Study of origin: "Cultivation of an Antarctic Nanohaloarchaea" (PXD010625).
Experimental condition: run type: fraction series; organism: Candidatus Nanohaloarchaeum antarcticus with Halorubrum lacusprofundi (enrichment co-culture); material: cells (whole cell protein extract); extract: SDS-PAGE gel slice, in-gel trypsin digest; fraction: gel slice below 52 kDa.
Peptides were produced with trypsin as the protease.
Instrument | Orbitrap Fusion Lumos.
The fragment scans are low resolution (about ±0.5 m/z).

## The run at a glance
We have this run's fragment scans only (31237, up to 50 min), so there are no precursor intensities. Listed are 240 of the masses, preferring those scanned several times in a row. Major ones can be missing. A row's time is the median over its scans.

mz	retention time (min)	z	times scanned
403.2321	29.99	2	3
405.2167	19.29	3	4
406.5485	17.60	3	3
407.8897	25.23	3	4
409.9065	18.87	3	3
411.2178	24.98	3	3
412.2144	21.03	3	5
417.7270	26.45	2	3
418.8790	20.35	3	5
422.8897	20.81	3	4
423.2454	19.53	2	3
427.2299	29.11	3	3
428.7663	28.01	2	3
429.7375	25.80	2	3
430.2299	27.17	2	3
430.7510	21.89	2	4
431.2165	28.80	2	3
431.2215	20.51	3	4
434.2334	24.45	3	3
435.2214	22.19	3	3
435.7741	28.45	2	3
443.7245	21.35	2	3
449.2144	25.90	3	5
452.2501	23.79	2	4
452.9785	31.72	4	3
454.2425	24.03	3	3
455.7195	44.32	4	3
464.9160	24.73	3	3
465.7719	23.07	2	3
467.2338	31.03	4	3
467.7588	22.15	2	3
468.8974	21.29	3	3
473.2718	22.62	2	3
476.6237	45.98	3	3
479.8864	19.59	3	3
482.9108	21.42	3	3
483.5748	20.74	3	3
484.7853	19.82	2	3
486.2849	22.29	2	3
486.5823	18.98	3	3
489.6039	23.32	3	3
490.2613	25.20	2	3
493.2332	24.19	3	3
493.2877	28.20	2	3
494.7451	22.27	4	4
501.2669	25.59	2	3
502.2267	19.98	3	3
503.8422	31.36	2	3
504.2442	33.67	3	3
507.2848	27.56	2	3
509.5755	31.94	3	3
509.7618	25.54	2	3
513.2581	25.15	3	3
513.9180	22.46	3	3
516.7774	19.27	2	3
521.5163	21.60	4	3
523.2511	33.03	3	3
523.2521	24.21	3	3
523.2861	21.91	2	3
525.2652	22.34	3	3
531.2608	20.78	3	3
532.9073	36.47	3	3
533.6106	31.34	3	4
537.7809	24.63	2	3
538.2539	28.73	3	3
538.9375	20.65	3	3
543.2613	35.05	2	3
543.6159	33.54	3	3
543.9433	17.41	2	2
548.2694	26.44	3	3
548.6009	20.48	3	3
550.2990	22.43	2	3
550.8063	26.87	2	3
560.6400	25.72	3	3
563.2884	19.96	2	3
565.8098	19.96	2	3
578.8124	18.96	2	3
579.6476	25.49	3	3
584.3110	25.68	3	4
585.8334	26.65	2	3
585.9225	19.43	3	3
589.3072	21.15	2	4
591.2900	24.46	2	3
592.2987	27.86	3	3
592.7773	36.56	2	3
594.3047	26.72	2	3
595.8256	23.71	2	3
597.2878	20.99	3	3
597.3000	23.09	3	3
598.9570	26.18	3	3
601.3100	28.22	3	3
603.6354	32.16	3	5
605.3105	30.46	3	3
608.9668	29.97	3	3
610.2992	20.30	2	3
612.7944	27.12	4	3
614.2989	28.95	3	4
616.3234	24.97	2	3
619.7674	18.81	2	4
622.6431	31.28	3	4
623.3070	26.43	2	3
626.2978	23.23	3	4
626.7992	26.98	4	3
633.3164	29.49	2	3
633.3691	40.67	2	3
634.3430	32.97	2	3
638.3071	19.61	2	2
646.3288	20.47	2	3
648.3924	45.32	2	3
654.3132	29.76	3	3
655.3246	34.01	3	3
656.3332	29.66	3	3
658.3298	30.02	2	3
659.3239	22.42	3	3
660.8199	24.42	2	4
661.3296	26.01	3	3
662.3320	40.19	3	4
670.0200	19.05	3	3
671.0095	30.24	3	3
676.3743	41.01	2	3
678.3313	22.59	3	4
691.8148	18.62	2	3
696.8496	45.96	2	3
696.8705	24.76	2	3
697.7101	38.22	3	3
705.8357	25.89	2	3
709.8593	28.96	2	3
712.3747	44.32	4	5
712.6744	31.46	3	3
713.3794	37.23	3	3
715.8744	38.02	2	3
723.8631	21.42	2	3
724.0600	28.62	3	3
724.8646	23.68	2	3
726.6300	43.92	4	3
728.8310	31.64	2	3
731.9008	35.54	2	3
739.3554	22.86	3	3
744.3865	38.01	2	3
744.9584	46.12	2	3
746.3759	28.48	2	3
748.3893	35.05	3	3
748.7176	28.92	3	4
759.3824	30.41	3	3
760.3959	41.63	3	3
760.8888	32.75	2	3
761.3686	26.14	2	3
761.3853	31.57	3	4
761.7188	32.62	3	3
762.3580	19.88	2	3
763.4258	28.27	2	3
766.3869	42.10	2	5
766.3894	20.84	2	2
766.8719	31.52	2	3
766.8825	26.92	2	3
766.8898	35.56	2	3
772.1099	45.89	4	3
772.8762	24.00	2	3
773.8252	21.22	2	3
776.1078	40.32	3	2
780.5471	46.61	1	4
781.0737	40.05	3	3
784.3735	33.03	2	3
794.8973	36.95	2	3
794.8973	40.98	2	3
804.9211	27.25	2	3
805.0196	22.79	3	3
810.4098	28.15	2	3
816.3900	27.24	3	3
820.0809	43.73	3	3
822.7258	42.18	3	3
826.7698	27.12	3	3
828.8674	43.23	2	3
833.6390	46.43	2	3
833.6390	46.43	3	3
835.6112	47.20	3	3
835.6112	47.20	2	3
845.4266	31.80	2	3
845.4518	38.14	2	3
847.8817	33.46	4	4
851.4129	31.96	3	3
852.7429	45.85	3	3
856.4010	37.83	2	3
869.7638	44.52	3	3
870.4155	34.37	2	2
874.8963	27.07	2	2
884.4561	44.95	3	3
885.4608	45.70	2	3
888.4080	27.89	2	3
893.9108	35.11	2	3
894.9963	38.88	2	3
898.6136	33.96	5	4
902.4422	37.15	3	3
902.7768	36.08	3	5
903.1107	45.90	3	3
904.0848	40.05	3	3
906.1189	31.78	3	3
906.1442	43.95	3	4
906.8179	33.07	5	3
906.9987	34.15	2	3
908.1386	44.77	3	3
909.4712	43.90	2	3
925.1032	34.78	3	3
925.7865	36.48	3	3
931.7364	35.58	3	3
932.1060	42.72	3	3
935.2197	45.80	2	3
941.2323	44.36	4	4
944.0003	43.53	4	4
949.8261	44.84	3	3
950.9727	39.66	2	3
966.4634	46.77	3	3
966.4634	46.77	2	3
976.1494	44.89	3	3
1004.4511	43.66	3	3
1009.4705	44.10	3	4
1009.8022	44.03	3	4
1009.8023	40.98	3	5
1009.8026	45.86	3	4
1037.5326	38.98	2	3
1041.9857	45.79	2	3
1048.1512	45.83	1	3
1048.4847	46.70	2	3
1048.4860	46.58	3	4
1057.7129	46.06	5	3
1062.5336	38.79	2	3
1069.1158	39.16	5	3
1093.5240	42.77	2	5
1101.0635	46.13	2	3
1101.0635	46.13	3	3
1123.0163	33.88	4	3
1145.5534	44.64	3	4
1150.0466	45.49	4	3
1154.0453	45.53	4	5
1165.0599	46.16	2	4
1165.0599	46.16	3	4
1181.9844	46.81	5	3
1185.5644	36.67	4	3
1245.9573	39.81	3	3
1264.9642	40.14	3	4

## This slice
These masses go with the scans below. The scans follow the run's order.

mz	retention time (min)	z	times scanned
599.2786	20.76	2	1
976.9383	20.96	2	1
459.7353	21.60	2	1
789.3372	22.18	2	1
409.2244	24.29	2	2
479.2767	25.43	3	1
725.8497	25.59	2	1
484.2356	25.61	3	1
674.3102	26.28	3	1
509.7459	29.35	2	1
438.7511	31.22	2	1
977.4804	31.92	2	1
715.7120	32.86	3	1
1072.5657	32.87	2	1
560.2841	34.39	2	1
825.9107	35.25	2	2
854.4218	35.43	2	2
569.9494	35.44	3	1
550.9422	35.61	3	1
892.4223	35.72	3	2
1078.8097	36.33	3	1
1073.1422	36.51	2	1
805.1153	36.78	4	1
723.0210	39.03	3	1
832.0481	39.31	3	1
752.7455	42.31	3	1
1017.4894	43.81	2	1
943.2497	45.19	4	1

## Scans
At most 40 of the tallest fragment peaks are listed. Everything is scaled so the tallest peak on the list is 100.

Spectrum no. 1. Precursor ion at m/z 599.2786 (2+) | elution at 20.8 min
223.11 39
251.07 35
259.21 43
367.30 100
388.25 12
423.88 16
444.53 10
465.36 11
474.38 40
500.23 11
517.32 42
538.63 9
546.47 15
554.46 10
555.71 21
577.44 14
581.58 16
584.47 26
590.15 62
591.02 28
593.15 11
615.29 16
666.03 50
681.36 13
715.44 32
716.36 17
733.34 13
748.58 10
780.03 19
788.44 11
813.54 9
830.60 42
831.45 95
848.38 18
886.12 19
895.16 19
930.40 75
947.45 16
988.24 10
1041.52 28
Assignments:
ion	m/z
y3 +RGR	388.25
y4 +E	517.32
y6 +TD	733.34
y6²⁺	367.30
y7 +D	848.38
y8 +V	947.45
y8²⁺	474.38
y9²⁺ +Y	555.71
b2 +SY	251.07
b6	681.36
y4-NH3	500.23
y5-NH3	615.29
a2	223.11
b4 or y8-H2O²⁺	465.36
precursor-H2O²⁺	590.15
Match: SYVDTDERGR (firm)

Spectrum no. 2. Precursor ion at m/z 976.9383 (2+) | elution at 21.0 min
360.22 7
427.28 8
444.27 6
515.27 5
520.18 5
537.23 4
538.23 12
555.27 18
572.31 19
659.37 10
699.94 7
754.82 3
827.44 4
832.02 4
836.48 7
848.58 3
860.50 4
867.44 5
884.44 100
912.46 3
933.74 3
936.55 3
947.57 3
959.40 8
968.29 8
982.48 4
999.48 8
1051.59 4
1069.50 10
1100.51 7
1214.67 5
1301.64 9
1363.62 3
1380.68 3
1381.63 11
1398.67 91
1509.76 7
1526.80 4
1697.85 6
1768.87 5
Assignments:
ion	m/z
y3 +ANR	360.22
y5 +PD	572.31
y6 +S	659.37
y8 +PQ	884.44
y9 +D	999.48
y10 +T	1100.51
y11 +N	1214.67
y12 +S	1301.64
y13 +P	1398.67
y13²⁺	699.94
y14 +Q	1526.80
y16 +GN	1697.85
y17 +A	1768.87
y18²⁺ +P	933.74
b5	427.28
b6 +Q	555.27
b11	1069.50
b14 +PQS	1381.63
y8-NH3	867.44
y9-NH3	982.48
y13-H2O	1380.68
y14-NH3	1509.76
b6-H2O	537.23
b6-NH3	538.23
b9-NH3	836.48
b10-H2O	936.55
b11-H2O	1051.59
b14-H2O	1363.62
Match: SPAGNQPSNTDPQSPDANR (firm)

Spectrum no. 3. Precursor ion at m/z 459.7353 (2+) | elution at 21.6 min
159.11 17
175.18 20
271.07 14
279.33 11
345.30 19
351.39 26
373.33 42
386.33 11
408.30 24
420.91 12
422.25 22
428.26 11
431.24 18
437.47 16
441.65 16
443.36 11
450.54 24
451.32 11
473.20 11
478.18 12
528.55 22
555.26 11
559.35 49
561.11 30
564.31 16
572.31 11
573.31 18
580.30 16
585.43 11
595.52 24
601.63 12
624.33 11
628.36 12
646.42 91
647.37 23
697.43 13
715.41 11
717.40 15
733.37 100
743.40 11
Assignments:
ion	m/z
y1 +R	175.18
y3 +AV	345.30
y5 +VD	559.35
y6 +S	646.42
y7 +S	733.37
y6-H2O	628.36
y7-H2O	715.41
y9²⁺ or a6	431.24
y6 isotope	647.37
Match: GGASSVDAVR (good)

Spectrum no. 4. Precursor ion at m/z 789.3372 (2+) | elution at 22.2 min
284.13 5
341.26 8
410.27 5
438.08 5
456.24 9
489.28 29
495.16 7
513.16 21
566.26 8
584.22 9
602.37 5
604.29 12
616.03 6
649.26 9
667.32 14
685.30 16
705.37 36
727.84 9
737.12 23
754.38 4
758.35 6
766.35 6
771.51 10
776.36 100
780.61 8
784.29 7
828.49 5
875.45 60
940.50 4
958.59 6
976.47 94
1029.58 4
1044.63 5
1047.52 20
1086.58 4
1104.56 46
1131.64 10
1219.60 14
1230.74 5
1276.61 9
Assignments:
ion	m/z
y5	489.28
y6 +D	604.29
y7 +T	705.37
y8 +A	776.36
y9 +V	875.45
y10 +T	976.47
y11 +A	1047.52
y12 +G	1104.56
y13 +D	1219.60
y14 +G	1276.61
b7	602.37
y8-H2O	758.35
y10-H2O	958.59
y11-H2O	1029.58
y12-H2O	1086.58
b3-H2O	284.13
b4-H2O	341.26
b5-H2O	456.24
b6-H2O	513.16
b7-H2O	584.22
b8-H2O	685.30
b9-H2O	784.29
Match: EGDGDGATVATDGAADR (firm)

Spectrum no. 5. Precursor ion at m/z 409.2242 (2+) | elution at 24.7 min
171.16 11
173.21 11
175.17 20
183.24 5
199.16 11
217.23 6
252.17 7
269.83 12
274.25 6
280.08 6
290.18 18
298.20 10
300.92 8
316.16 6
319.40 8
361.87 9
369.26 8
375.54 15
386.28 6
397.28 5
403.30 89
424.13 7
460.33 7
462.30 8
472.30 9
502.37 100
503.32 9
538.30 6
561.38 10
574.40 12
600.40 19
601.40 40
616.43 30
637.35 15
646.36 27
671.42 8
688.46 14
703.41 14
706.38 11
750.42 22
Assignments:
ion	m/z
y1 +R	175.17
y2 +D	290.18
y3 +L	403.30
y4 +V	502.37
y5 +V	601.40
y6 +S	688.46
b2 +ES	217.23
b3 +V	316.16
y3-NH3	386.28
y6-NH3	671.42
b2-H2O	199.16
b3-H2O	298.20
b4-H2O	397.28
y4 isotope	503.32
Match: ESVVLDR (firm)

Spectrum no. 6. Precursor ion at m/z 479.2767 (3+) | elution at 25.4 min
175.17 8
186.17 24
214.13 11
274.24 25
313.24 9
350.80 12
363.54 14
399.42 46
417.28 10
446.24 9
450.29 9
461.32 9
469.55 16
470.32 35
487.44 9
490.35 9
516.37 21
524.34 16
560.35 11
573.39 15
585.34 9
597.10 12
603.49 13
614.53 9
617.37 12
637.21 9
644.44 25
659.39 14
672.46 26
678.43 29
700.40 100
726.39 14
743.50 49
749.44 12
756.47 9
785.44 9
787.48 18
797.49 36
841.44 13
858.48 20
Assignments: nothing assigned
Match: no confident match

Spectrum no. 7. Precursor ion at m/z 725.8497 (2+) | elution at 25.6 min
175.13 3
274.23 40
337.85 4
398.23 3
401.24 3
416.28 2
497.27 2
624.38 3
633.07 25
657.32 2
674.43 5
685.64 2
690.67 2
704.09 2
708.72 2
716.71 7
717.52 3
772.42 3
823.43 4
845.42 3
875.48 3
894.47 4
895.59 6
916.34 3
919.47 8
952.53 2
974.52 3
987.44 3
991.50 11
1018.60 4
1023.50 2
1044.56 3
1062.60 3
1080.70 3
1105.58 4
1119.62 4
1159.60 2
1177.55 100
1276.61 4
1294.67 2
Assignments:
ion	m/z
y1 +R	175.13
y2 +V	274.23
y5 +RED	674.43
y10²⁺	633.07
b4	416.28
b9	1062.60
b10 +D	1177.55
b11 +V	1276.61
y5-NH3	657.32
y6-NH3	772.42
y7-NH3	919.47
y8-NH3	1018.60
y9-NH3	1119.62
b4-H2O	398.23
b5-H2O	497.27
b9-H2O	1044.56
b10-H2O	1159.60
Match: ADQTVFDREDVR (firm)

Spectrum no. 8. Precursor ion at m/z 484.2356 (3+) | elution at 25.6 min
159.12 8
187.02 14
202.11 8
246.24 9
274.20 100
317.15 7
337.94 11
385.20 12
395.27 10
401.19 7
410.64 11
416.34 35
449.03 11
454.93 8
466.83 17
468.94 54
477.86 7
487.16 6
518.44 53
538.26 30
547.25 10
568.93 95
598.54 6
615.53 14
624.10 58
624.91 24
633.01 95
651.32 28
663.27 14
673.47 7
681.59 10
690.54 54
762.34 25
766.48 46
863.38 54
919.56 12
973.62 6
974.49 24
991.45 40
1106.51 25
The same neutral mass as scan 7, at another charge and at about the same time. The peaks in common include scan 7's b4, y2 and y10²⁺.
Assignments:
ion	m/z
y2 +VR	274.20
y5²⁺ +RED	337.94
y6²⁺ +D	395.27
y7²⁺ +F	468.94
y9²⁺ +TV	568.93
y10²⁺ +Q	633.01
y11²⁺ +D	690.54
b2 +AD	187.02
b4 +QT	416.34
y7-NH3	919.56
y10-H2O²⁺	624.10
y11-H2O²⁺	681.59
a2	159.12
y4 or y8²⁺	518.44
Match: ADQTVFDREDVR (firm)

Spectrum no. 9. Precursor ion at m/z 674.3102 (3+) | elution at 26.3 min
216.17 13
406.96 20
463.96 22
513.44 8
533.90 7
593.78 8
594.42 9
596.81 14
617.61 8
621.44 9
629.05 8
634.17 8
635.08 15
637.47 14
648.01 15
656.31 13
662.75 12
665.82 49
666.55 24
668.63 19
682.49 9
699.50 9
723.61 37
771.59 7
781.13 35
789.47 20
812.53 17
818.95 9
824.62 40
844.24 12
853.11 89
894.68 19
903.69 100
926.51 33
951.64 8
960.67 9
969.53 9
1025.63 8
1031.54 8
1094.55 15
Assignments:
ion	m/z
y6	699.50
y7 +I	812.53
y7²⁺	406.96
y11²⁺	593.78
y12²⁺ +S	637.47
y13²⁺ +G	665.82
y14²⁺ +D	723.61
y15²⁺ +D	781.13
y16²⁺ +S	824.62
y17²⁺ +G	853.11
y18²⁺ +T	903.69
y19²⁺ +N	960.67
b2 +TN	216.17
b12	1094.55
y6-NH3	682.49
y9-NH3	1025.63
y18-H2O²⁺	894.68
y19-H2O²⁺	951.64
precursor-H2O³⁺	668.63
Match: TNTGSDDGSGSDDIPSIARR (firm)

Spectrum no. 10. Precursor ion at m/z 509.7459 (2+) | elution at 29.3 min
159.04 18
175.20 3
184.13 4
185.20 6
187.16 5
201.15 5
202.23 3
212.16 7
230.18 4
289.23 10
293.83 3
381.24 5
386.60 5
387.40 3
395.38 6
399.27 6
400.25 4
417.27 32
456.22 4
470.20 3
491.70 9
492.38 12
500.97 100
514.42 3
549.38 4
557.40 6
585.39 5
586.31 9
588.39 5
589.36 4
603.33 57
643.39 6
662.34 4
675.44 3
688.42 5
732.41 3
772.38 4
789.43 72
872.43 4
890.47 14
Assignments:
ion	m/z
y1 +R	175.20
y2 +N	289.23
y3 +Q	417.27
y4 +W	603.33
y5 +W	789.43
y5²⁺	395.38
y6 +T	890.47
b2 +QT	230.18
y4-NH3	586.31
y5-NH3	772.38
y6-H2O	872.43
b2-H2O	212.16
precursor-H2O²⁺	500.97
immonium W	159.04
Match: QTWWQNR (firm)

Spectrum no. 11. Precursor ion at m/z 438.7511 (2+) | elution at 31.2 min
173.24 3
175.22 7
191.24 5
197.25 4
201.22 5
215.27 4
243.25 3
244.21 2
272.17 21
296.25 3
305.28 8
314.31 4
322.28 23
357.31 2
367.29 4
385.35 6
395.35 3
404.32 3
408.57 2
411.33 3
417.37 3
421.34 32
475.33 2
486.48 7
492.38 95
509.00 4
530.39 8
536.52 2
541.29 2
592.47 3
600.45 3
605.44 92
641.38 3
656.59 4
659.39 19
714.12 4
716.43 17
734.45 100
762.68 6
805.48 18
Assignments:
ion	m/z
y1 +R	175.22
y2 +F	322.28
y3 +V	421.34
y4 +A	492.38
y5 +L	605.44
y6 +E	734.45
y7 +A	805.48
b3 +AAE	272.17
b4 +L	385.35
y2-NH3	305.28
y3-NH3	404.32
y4-NH3	475.33
y6-H2O	716.43
b4-H2O	367.29
a4	357.31
Match: AAELAVFR (firm)

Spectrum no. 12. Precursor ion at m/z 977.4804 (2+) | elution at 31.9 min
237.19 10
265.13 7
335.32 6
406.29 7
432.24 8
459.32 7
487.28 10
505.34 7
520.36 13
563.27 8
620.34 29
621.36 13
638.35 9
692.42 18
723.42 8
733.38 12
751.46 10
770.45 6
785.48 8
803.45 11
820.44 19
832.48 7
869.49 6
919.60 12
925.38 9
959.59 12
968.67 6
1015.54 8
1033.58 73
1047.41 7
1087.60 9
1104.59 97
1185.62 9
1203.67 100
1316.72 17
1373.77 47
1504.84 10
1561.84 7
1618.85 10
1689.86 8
Assignments:
ion	m/z
y3 +GMK	335.32
y4 +A	406.29
y5 +N	520.36
y6 +T	621.36
y7 +A	692.42
y8 +Q	820.44
y9 +V	919.60
y11 +GG	1033.58
y12 +A	1104.59
y13 +V	1203.67
y14 +I	1316.72
y15 +G	1373.77
y16 +M	1504.84
y17 +G	1561.84
y18 +G	1618.85
y19 +A	1689.86
b2 +TY	265.13
b7	638.35
b8 +I	751.46
y8-NH3	803.45
y10-NH3	959.59
y11-H2O	1015.54
y12-NH3	1087.60
y13-H2O	1185.62
b5-H2O	432.24
b6-H2O	563.27
b7-H2O	620.34
b8-H2O	733.38
b9-H2O	832.48
a2	237.19
a8	723.42
precursor-H2O²⁺	968.67
Match: TYAGGMGIVAGGVQATNAGMK (firm)

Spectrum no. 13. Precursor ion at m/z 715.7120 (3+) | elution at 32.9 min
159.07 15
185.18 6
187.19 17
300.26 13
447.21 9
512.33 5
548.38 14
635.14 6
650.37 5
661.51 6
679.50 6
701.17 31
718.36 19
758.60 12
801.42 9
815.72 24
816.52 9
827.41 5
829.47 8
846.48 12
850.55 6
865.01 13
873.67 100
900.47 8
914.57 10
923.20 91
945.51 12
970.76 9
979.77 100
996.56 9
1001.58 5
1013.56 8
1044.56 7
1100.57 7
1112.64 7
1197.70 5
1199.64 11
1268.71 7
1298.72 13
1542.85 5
Assignments:
ion	m/z
y5	447.21
y6 +T	548.38
y7 +I	661.51
y8 +G	718.36
y9 +Q	846.48
y10 +V	945.51
y11 +V	1044.56
y14²⁺ +TRV	701.17
y15²⁺ +D	758.60
y16²⁺ +D	815.72
y17²⁺ +D	873.67
y18²⁺ +V	923.20
y19²⁺ +L	979.77
b2 +SV	187.19
b3 +L	300.26
b9	1001.58
b10 +V	1100.57
b11 +V	1199.64
b12 +V	1298.72
y9-NH3	829.47
b8-H2O	827.41
a2	159.07
y19-H2O²⁺ or b19²⁺	970.76
Match: SVLVDDDTRVVVQGITGGEGK as its M+1 isotope (firm)

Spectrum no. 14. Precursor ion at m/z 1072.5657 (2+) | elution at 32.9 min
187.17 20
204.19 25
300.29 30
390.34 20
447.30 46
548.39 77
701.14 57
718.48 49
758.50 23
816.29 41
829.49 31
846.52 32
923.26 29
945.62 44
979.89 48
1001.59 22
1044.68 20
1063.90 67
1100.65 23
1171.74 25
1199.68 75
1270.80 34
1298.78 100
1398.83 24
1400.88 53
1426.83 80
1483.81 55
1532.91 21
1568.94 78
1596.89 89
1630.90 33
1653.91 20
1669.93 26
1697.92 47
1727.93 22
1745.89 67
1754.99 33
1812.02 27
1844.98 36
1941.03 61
Assignments:
ion	m/z
y2 +GK	204.19
y4 +GE	390.34
y5 +G	447.30
y6 +T	548.39
y8 +GI	718.48
y9 +Q	846.52
y10 +V	945.62
y11 +V	1044.68
y14 +TRV	1400.88
y14²⁺	701.14
y15²⁺ +D	758.50
y16 +D	1630.90
y16²⁺	816.29
y17 +D	1745.89
y18 +V	1844.98
y18²⁺	923.26
y19²⁺ +L	979.89
b2 +SV	187.17
b3 +L	300.29
b9	1001.59
b10 +V	1100.65
b11 +V	1199.68
b12 +V	1298.78
b13 +Q	1426.83
b14 +G	1483.81
b15 +I	1596.89
b16 +T	1697.92
b17 +G	1754.99
b18 +G	1812.02
b19 +E	1941.03
y9-NH3	829.49
y17-H2O	1727.93
a11	1171.74
a13	1398.83
a16	1669.93
precursor-H2O²⁺	1063.90
Match: SVLVDDDTRVVVQGITGGEGK (firm)

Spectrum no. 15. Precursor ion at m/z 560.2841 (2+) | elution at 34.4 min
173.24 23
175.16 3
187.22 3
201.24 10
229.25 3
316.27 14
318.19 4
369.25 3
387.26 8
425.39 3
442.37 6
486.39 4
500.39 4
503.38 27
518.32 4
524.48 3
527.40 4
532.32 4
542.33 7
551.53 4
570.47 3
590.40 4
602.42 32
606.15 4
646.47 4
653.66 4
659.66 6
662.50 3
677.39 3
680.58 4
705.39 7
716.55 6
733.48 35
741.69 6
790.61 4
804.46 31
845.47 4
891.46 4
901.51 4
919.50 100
Assignments:
ion	m/z
y1 +R	175.16
y4 +WAA	503.38
y5 +V	602.42
y6 +M	733.48
y7 +A	804.46
y8 +D	919.50
b2 +SL	201.24
b3 +D	316.27
b4 +A	387.26
b5 +M	518.32
y2-NH3	229.25
y4-NH3	486.39
y8-H2O	901.51
b4-H2O	369.25
b5-H2O	500.39
a2	173.24
precursor-H2O²⁺	551.53
Match: SLDAMVWAAR (firm)

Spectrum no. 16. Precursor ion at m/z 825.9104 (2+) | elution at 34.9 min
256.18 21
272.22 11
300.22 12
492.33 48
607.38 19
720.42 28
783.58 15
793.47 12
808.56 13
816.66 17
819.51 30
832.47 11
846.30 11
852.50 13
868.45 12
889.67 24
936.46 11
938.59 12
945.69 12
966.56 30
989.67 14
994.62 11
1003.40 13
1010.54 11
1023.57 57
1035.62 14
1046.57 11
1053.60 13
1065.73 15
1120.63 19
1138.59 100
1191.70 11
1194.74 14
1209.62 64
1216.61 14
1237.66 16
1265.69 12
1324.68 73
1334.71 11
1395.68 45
Assignments:
ion	m/z
y2 +PR	272.22
y4 +GY	492.33
y5 +D	607.38
y6 +L	720.42
y7 +V	819.51
y8 +F	966.56
y9 +G	1023.57
y10 +D	1138.59
y11 +A	1209.62
y12 +D	1324.68
y13 +A	1395.68
b3 +AAL	256.18
b9	832.47
b13	1216.61
y10-H2O	1120.63
y11-H2O	1191.70
Match: AALADADGFVLDGYPR (firm)

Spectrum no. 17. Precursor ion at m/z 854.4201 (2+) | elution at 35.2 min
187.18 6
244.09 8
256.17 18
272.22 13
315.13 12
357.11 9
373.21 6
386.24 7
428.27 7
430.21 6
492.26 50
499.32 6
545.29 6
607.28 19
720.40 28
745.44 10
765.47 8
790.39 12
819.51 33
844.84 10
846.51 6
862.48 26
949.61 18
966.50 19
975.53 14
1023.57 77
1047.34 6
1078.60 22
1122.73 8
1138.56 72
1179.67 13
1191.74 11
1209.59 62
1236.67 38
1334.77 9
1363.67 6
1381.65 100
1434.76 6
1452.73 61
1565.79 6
Compared with scan 16, this peptide measures about 57.02 Da heavier. Shared peaks include scan 16's y4, y5, y6, y7, y8, y9, y10 and y11. Shifted by that mass: scan 16's y12 to 1381.65, y13 to 1452.73.
Assignments:
ion	m/z
y2 +PR	272.22
y4 +GY	492.26
y5 +D	607.28
y6 +L	720.40
y7 +V	819.51
y8 +F	966.50
y9 +G	1023.57
y10 +D	1138.56
y11 +A	1209.59
y12 +D(+57.02)	1381.65
y13 +A	1452.73
y14 +L	1565.79
b3 +AAL	256.17
b5 +AD(+57.02)	499.32
y12-H2O	1363.67
y13-H2O	1434.76
Match: AALAD(+57.02)ADGFVLDGYPR (good)

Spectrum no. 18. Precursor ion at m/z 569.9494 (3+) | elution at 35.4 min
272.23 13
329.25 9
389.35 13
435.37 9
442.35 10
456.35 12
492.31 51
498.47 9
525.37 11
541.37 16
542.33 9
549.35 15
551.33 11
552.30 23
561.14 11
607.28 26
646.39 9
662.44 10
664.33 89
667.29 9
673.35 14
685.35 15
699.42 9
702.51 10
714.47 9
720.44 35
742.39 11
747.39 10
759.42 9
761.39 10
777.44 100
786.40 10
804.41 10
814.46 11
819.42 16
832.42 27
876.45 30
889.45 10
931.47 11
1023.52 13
Relative to scan 16, the neutral mass is about 57.02 Da heavier. Shared peaks include that scan's b9, y2 and y4. Moved by the same mass: that scan's y5 to 664.33, y6 to 777.44, y7 to 876.45, y8 to 1023.52.
Assignments:
ion	m/z
y2 +PR	272.23
y3 +Y	435.37
y4 +G	492.31
y5 +D(+57.02)	664.33
y6 +L	777.44
y6²⁺	389.35
y7 +V	876.45
y8 +F	1023.52
b5	442.35
b8 +ADG	685.35
b9 +F	832.42
b10 +V	931.47
y6-H2O	759.42
b8-H2O	667.29
Match: AALADADGFVLD(+57.02)GYPR (fair)

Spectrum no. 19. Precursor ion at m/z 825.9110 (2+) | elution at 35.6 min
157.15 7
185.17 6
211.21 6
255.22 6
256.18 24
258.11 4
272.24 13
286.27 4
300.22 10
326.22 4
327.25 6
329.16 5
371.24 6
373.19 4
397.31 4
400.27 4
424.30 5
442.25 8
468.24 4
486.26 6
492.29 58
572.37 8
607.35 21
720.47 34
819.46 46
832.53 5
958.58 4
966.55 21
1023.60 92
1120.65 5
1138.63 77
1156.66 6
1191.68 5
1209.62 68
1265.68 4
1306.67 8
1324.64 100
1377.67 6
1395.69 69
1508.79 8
The same precursor as scan 16. Shared peaks include that scan's y6, y7, y8, y9, y10, y11, y12 and y13.
Assignments:
ion	m/z
y2 +PR	272.24
y4 +GY	492.29
y5 +D	607.35
y6 +L	720.47
y7 +V	819.46
y8 +F	966.55
y9 +G	1023.60
y10 +D	1138.63
y11 +A	1209.62
y12 +D	1324.64
y13 +A	1395.69
y14 +L	1508.79
b3 +AAL	256.18
b4 +A	327.25
b5 +D	442.25
b9	832.53
y1-H2O	157.15
y2-NH3	255.22
y10-H2O	1120.65
y11-H2O	1191.68
y12-H2O	1306.67
y13-H2O	1377.67
b5-H2O	424.30
Match: AALADADGFVLDGYPR (firm)

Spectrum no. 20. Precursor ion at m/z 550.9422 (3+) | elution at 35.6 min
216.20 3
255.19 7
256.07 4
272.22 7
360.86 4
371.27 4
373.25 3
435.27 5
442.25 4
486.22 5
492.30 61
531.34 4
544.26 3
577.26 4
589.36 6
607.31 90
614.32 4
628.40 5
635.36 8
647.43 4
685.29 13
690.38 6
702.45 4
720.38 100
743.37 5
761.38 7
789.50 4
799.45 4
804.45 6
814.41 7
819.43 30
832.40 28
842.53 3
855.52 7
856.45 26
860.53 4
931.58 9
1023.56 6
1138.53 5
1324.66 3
Same neutral mass as scan 16, at another charge. Recurring here: scan 16's y2, y4, y5, y6, y7, y9, y10 and y12.
Assignments:
ion	m/z
y2 +PR	272.22
y3 +Y	435.27
y4 +G	492.30
y5 +D	607.31
y6 +L	720.38
y6²⁺	360.86
y7 +V	819.43
y9 +GF	1023.56
y10 +D	1138.53
y12 +DA	1324.66
b5	442.25
b7 +AD	628.40
b8 +G	685.29
b9 +F	832.40
b10 +V	931.58
b14²⁺	690.38
y2-NH3	255.19
y5-H2O	589.36
y6-H2O	702.45
b9-H2O	814.41
Match: AALADADGFVLDGYPR (firm)

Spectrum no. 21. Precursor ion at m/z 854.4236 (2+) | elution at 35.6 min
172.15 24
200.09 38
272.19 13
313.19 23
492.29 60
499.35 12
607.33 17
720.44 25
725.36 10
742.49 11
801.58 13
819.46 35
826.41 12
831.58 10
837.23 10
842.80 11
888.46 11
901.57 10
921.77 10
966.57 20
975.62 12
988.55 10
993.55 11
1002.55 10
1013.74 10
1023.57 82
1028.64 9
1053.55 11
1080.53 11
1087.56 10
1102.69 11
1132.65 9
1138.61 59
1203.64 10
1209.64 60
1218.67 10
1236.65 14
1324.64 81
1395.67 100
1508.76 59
The same precursor as scan 17 and at about the same time. A modification may sit on another residue here, which would move the fragments between the two sites. Recurring here: that scan's y4, y5, y6, y7, y8, y9, y10 and y11.
Assignments:
ion	m/z
y2 +PR	272.19
y4 +GY	492.29
y5 +D	607.33
y6 +L	720.44
y7 +V	819.46
y8 +F	966.57
y9 +G	1023.57
y10 +D	1138.61
y11 +A	1209.64
y12 +D	1324.64
y13 +A	1395.67
y14 +L	1508.76
b2 +(+57.02)-AA	200.09
b3 +L	313.19
b5 +AD	499.35
b8 +ADG	742.49
b10 +FV	988.55
a2	172.15
Match: (+57.02)-AALADADGFVLDGYPR (fair)

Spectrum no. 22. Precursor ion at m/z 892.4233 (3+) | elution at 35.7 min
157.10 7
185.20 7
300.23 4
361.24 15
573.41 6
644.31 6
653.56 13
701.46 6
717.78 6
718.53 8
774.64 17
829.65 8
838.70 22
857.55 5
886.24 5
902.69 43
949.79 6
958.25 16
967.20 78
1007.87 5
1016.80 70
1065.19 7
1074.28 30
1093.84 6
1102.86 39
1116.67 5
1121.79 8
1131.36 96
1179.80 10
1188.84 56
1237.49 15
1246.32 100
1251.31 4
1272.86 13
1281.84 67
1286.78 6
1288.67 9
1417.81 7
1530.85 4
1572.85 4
Assignments:
ion	m/z
y3 +SVR	361.24
y5 +PD	573.41
y6 +Q	701.46
y7 +R	857.55
y11²⁺	653.56
y12²⁺ +E	717.78
y13²⁺ +I	774.64
y14²⁺ +Q	838.70
y15²⁺ +Q	902.69
y16²⁺ +E	967.20
y17²⁺ +V	1016.80
y18²⁺ +D	1074.28
y19²⁺ +G	1102.86
y20²⁺ +G	1131.36
y21²⁺ +D	1188.84
y22²⁺ +D	1246.32
y23²⁺ +A	1281.84
b2 +IA	185.20
b3 +D	300.23
b7	644.31
b23²⁺	1251.31
y9-NH3	1116.67
y11-NH3	1288.67
y12-NH3	1417.81
y13-NH3	1530.85
y14-H2O²⁺	829.65
y16-H2O²⁺	958.25
y18-H2O²⁺	1065.19
y21-H2O²⁺	1179.80
y23-H2O²⁺	1272.86
y22-H2O²⁺ or y22-NH3²⁺	1237.49
Match: IADDGGDVEQQIETAFERQPDSVR (firm)

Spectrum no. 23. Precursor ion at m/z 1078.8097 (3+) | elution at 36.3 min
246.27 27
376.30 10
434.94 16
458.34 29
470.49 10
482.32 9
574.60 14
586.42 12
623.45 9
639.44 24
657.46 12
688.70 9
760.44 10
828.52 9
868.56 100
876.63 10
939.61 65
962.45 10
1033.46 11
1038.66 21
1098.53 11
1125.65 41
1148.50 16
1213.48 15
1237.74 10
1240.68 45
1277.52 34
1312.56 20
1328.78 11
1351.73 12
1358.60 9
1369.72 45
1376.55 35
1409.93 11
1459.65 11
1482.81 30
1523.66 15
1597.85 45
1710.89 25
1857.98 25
Assignments:
ion	m/z
y2 +AR	246.27
y4 +PD	458.34
y5 +K	586.42
y6 +A	657.46
y8 +PN	868.56
y8²⁺	434.94
y9 +A	939.61
y9²⁺	470.49
y10 +V	1038.66
y11 +S	1125.65
y12 +D	1240.68
y13 +E	1369.72
y14 +L	1482.81
y15 +D	1597.85
y16 +L	1710.89
y17 +F	1857.98
y23²⁺	1237.74
y27²⁺	1409.93
b7	760.44
b9 +SD	962.45
b10 +A	1033.46
b11 +D	1148.50
b12 +E	1277.52
b13 +V	1376.55
b13²⁺	688.70
b14 +F	1523.66
b16²⁺ +LD	876.63
b20²⁺	1098.53
y13-H2O	1351.73
b13-H2O	1358.60
y6-H2O or b12²⁺	639.44
Match: MM(+15.99)HSAADSDADEVFLDLEDSVAPNAKPDAR as its M+1 isotope (fair); else M(+15.99)MHSAADSDADEVFLDLEDSVAPNAKPDAR as its M+1 isotope (speculative)

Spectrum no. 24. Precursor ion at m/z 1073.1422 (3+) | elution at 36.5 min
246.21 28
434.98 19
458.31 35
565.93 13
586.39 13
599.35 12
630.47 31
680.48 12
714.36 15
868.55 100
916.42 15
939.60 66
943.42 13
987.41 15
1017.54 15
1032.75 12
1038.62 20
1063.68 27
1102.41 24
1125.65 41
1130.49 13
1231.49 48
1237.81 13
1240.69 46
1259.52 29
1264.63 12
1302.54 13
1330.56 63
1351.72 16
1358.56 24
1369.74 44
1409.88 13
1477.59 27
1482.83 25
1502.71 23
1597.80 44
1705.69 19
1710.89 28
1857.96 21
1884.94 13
Assignments:
ion	m/z
y2 +AR	246.21
y4 +PD	458.31
y5 +K	586.39
y8 +PNA	868.55
y8²⁺	434.98
y9 +A	939.60
y10 +V	1038.62
y11 +S	1125.65
y12 +D	1240.69
y13 +E	1369.74
y14 +L	1482.83
y15 +D	1597.80
y16 +L	1710.89
y17 +F	1857.96
y23²⁺	1237.81
y25²⁺ +AD	1330.56
y27²⁺ +SA	1409.88
b10	1017.54
y13-H2O	1351.72
Match: MMHSAADSDADEVFLDLEDSVAPNAKPDAR (good)

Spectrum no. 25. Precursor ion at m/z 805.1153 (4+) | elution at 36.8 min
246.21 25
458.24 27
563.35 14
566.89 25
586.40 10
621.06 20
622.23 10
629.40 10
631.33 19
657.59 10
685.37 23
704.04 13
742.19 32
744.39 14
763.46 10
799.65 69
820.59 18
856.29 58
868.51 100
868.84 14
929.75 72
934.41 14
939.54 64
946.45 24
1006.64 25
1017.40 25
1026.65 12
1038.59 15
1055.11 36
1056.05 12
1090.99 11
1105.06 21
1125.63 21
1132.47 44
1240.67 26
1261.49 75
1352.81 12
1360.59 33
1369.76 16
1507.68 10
The same neutral mass as scan 24, in a different charge state and at about the same time. Recurring here: that scan's y4, y5, y8, y9, y10, y11, y12 and y13.
Assignments:
ion	m/z
y2 +AR	246.21
y4 +PD	458.24
y5 +K	586.40
y6 +A	657.59
y8 +PN	868.51
y9 +A	939.54
y10 +V	1038.59
y11 +S	1125.63
y11²⁺	563.35
y12 +D	1240.67
y12²⁺	621.06
y13 +E	1369.76
y13²⁺	685.37
y14²⁺ +L	742.19
y15²⁺ +D	799.65
y16²⁺ +L	856.29
y17²⁺ +F	929.75
b6	629.40
b7 +D	744.39
b9 +SD	946.45
b10 +A	1017.40
b11 +D	1132.47
b11²⁺	566.89
b12 +E	1261.49
b12²⁺	631.33
b13 +V	1360.59
b14 +F	1507.68
b16²⁺ +LD	868.84
Match: MMHSAADSDADEVFLDLEDSVAPNAKPDAR (firm)

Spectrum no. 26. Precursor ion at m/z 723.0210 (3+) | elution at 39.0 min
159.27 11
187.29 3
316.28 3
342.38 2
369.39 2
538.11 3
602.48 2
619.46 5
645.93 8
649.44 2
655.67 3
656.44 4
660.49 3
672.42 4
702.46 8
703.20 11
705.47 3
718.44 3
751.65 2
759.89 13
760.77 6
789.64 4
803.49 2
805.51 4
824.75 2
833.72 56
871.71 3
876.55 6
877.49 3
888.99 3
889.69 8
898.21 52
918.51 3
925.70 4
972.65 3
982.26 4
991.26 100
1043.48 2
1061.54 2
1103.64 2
Assignments:
ion	m/z
y5	619.46
y6 +V	718.44
y7 +A	789.64
y8 +E	918.51
y9²⁺ +R	538.11
y11²⁺ +SE	645.93
y12²⁺ +L	702.46
y13²⁺ +D	759.89
y14²⁺ +F	833.72
y15²⁺ +E	898.21
y16²⁺ +W	991.26
b2 +SV	187.29
b5 +WEF	649.44
immonium W	159.27
Match: SVWEFDLSEREAVALMER (firm)

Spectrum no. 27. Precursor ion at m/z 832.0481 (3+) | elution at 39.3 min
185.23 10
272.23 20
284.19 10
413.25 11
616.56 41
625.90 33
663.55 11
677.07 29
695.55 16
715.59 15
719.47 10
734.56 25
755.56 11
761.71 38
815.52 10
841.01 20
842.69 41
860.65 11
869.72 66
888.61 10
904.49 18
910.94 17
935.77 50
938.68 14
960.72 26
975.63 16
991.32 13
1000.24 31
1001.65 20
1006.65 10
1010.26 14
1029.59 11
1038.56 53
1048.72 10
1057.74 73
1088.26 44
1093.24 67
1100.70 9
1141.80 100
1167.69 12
Assignments:
ion	m/z
y2 +PR	272.23
y7	904.49
y10²⁺ +WFD	677.07
y11²⁺ +D	734.56
y13²⁺ +TD	842.69
y14²⁺ +W	935.77
y15²⁺ +E	1000.24
y16²⁺ +D	1057.74
y17²⁺ +A	1093.24
y18²⁺ +P	1141.80
y18³⁺	761.71
b14²⁺	869.72
b14-H2O²⁺	860.65
b17-H2O²⁺	1038.56
a2	185.23
Match: IVPADEWTDDWFDFEAREPR (firm)

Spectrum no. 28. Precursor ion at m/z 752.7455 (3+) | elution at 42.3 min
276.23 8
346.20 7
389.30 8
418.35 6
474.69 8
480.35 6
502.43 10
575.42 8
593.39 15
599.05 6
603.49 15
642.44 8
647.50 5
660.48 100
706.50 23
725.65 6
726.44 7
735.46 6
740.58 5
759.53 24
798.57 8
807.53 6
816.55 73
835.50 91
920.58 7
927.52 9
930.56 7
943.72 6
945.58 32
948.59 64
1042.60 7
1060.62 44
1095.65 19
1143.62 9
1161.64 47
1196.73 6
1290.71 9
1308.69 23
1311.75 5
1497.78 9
Assignments:
ion	m/z
y2 +TR	276.23
y3 +I	389.30
y4 +L	502.43
y5 +T	603.49
y6 +G	660.48
y7 +V	759.53
y8 +G	816.55
y9 +E	945.58
y10 +D	1060.62
y11 +T	1161.64
y12 +F	1308.69
b5	480.35
b6 +L	593.39
b7 +L	706.50
b8 +E	835.50
b8²⁺	418.35
b9 +I	948.59
b10 +F	1095.65
b11 +T	1196.73
b11²⁺	599.05
b12 +D	1311.75
b14 +EG	1497.78
y6-H2O	642.44
y8-H2O	798.57
y9-H2O	927.52
y10-H2O	1042.60
y11-H2O	1143.62
y12-H2O	1290.71
b6-H2O	575.42
b12-H2O²⁺	647.50
b14-H2O²⁺	740.58
a8	807.53
a9	920.58
Match: VAHATLLEIFTDEGVGTLITR (firm)

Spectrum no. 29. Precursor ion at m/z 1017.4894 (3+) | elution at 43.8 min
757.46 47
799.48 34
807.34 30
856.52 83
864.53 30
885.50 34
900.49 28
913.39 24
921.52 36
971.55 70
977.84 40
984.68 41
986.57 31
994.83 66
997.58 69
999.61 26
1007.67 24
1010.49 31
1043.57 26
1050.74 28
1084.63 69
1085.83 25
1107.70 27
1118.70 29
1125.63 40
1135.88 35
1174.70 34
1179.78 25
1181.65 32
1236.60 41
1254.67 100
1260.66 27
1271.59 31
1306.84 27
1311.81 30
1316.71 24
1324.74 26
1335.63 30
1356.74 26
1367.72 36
Assignments:
ion	m/z
y7	799.48
y8 +G	856.52
y9 +D	971.55
y10 +L	1084.63
b8	1010.49
b9 +D	1125.63
b21²⁺	1174.70
y11-H2O	1179.78
b10-H2O	1236.60
y12 or b10	1254.67
y13 or b11	1367.72
y10 isotope	1085.83
Match: FAVNC(+57.02)RFDDEIEDALGILDGPAVELDR as its M+1 isotope (good)

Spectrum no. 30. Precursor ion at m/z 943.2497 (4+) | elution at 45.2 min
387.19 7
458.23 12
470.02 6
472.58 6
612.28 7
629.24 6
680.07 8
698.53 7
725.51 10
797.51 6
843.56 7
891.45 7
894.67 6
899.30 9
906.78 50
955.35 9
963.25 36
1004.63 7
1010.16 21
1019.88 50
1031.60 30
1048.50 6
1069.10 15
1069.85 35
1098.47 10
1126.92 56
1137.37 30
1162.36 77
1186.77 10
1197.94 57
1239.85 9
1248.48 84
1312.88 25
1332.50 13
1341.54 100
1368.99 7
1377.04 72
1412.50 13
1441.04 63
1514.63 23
Assignments:
ion	m/z
y6	698.53
y7 +V	797.51
y9 +SF	1031.60
y16²⁺	906.78
y17²⁺ +L	963.25
y18²⁺ +I	1019.88
y19²⁺ +V	1069.10
y20²⁺ +D	1126.92
y21²⁺ +A	1162.36
y22²⁺ +A	1197.94
y23²⁺ +T	1248.48
y25²⁺ +GE	1341.54
y25³⁺	894.67
y26²⁺ +A	1377.04
y27²⁺ +A	1412.50
y28²⁺ +G	1441.04
y29²⁺ +F	1514.63
y29³⁺	1010.16
b5	458.23
y25-H2O²⁺	1332.50
y33-H2O³⁺	1137.37
b7-H2O	612.28
b8-H2O	725.51
b27²⁺ or y24²⁺	1312.88
Match: AAEADATLFGAAGETAADVILPLREAVDSFVNIRPAK (firm)

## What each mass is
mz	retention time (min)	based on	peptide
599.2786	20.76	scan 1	SYVDTDERGR
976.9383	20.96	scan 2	SPAGNQPSNTDPQSPDANR
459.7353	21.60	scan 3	GGASSVDAVR
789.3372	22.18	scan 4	EGDGDGATVATDGAADR
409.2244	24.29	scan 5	ESVVLDR
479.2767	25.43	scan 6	unlabelled
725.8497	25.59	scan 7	ADQTVFDREDVR
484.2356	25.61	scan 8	ADQTVFDREDVR
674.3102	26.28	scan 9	TNTGSDDGSGSDDIPSIARR
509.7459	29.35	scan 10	QTWWQNR
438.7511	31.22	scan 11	AAELAVFR
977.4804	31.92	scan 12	TYAGGMGIVAGGVQATNAGMK
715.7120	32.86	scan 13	SVLVDDDTRVVVQGITGGEGK as its M+1 isotope
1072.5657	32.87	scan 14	SVLVDDDTRVVVQGITGGEGK
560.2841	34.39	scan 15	SLDAMVWAAR
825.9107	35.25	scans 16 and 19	AALADADGFVLDGYPR
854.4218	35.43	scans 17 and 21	AALAD(+57.02)ADGFVLDGYPR
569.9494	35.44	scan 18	AALADADGFVLD(+57.02)GYPR (uncertain)
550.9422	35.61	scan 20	AALADADGFVLDGYPR
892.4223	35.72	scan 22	IADDGGDVEQQIETAFERQPDSVR
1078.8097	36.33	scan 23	MM(+15.99)HSAADSDADEVFLDLEDSVAPNAKPDAR as its M+1 isotope (site uncertain)
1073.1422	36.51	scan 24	MMHSAADSDADEVFLDLEDSVAPNAKPDAR
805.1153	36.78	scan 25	MMHSAADSDADEVFLDLEDSVAPNAKPDAR
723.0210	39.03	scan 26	SVWEFDLSEREAVALMER
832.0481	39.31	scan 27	IVPADEWTDDWFDFEAREPR
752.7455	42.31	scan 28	VAHATLLEIFTDEGVGTLITR
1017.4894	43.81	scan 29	FAVNC(+57.02)RFDDEIEDALGILDGPAVELDR as its M+1 isotope
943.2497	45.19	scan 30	AAEADATLFGAAGETAADVILPLREAVDSFVNIRPAK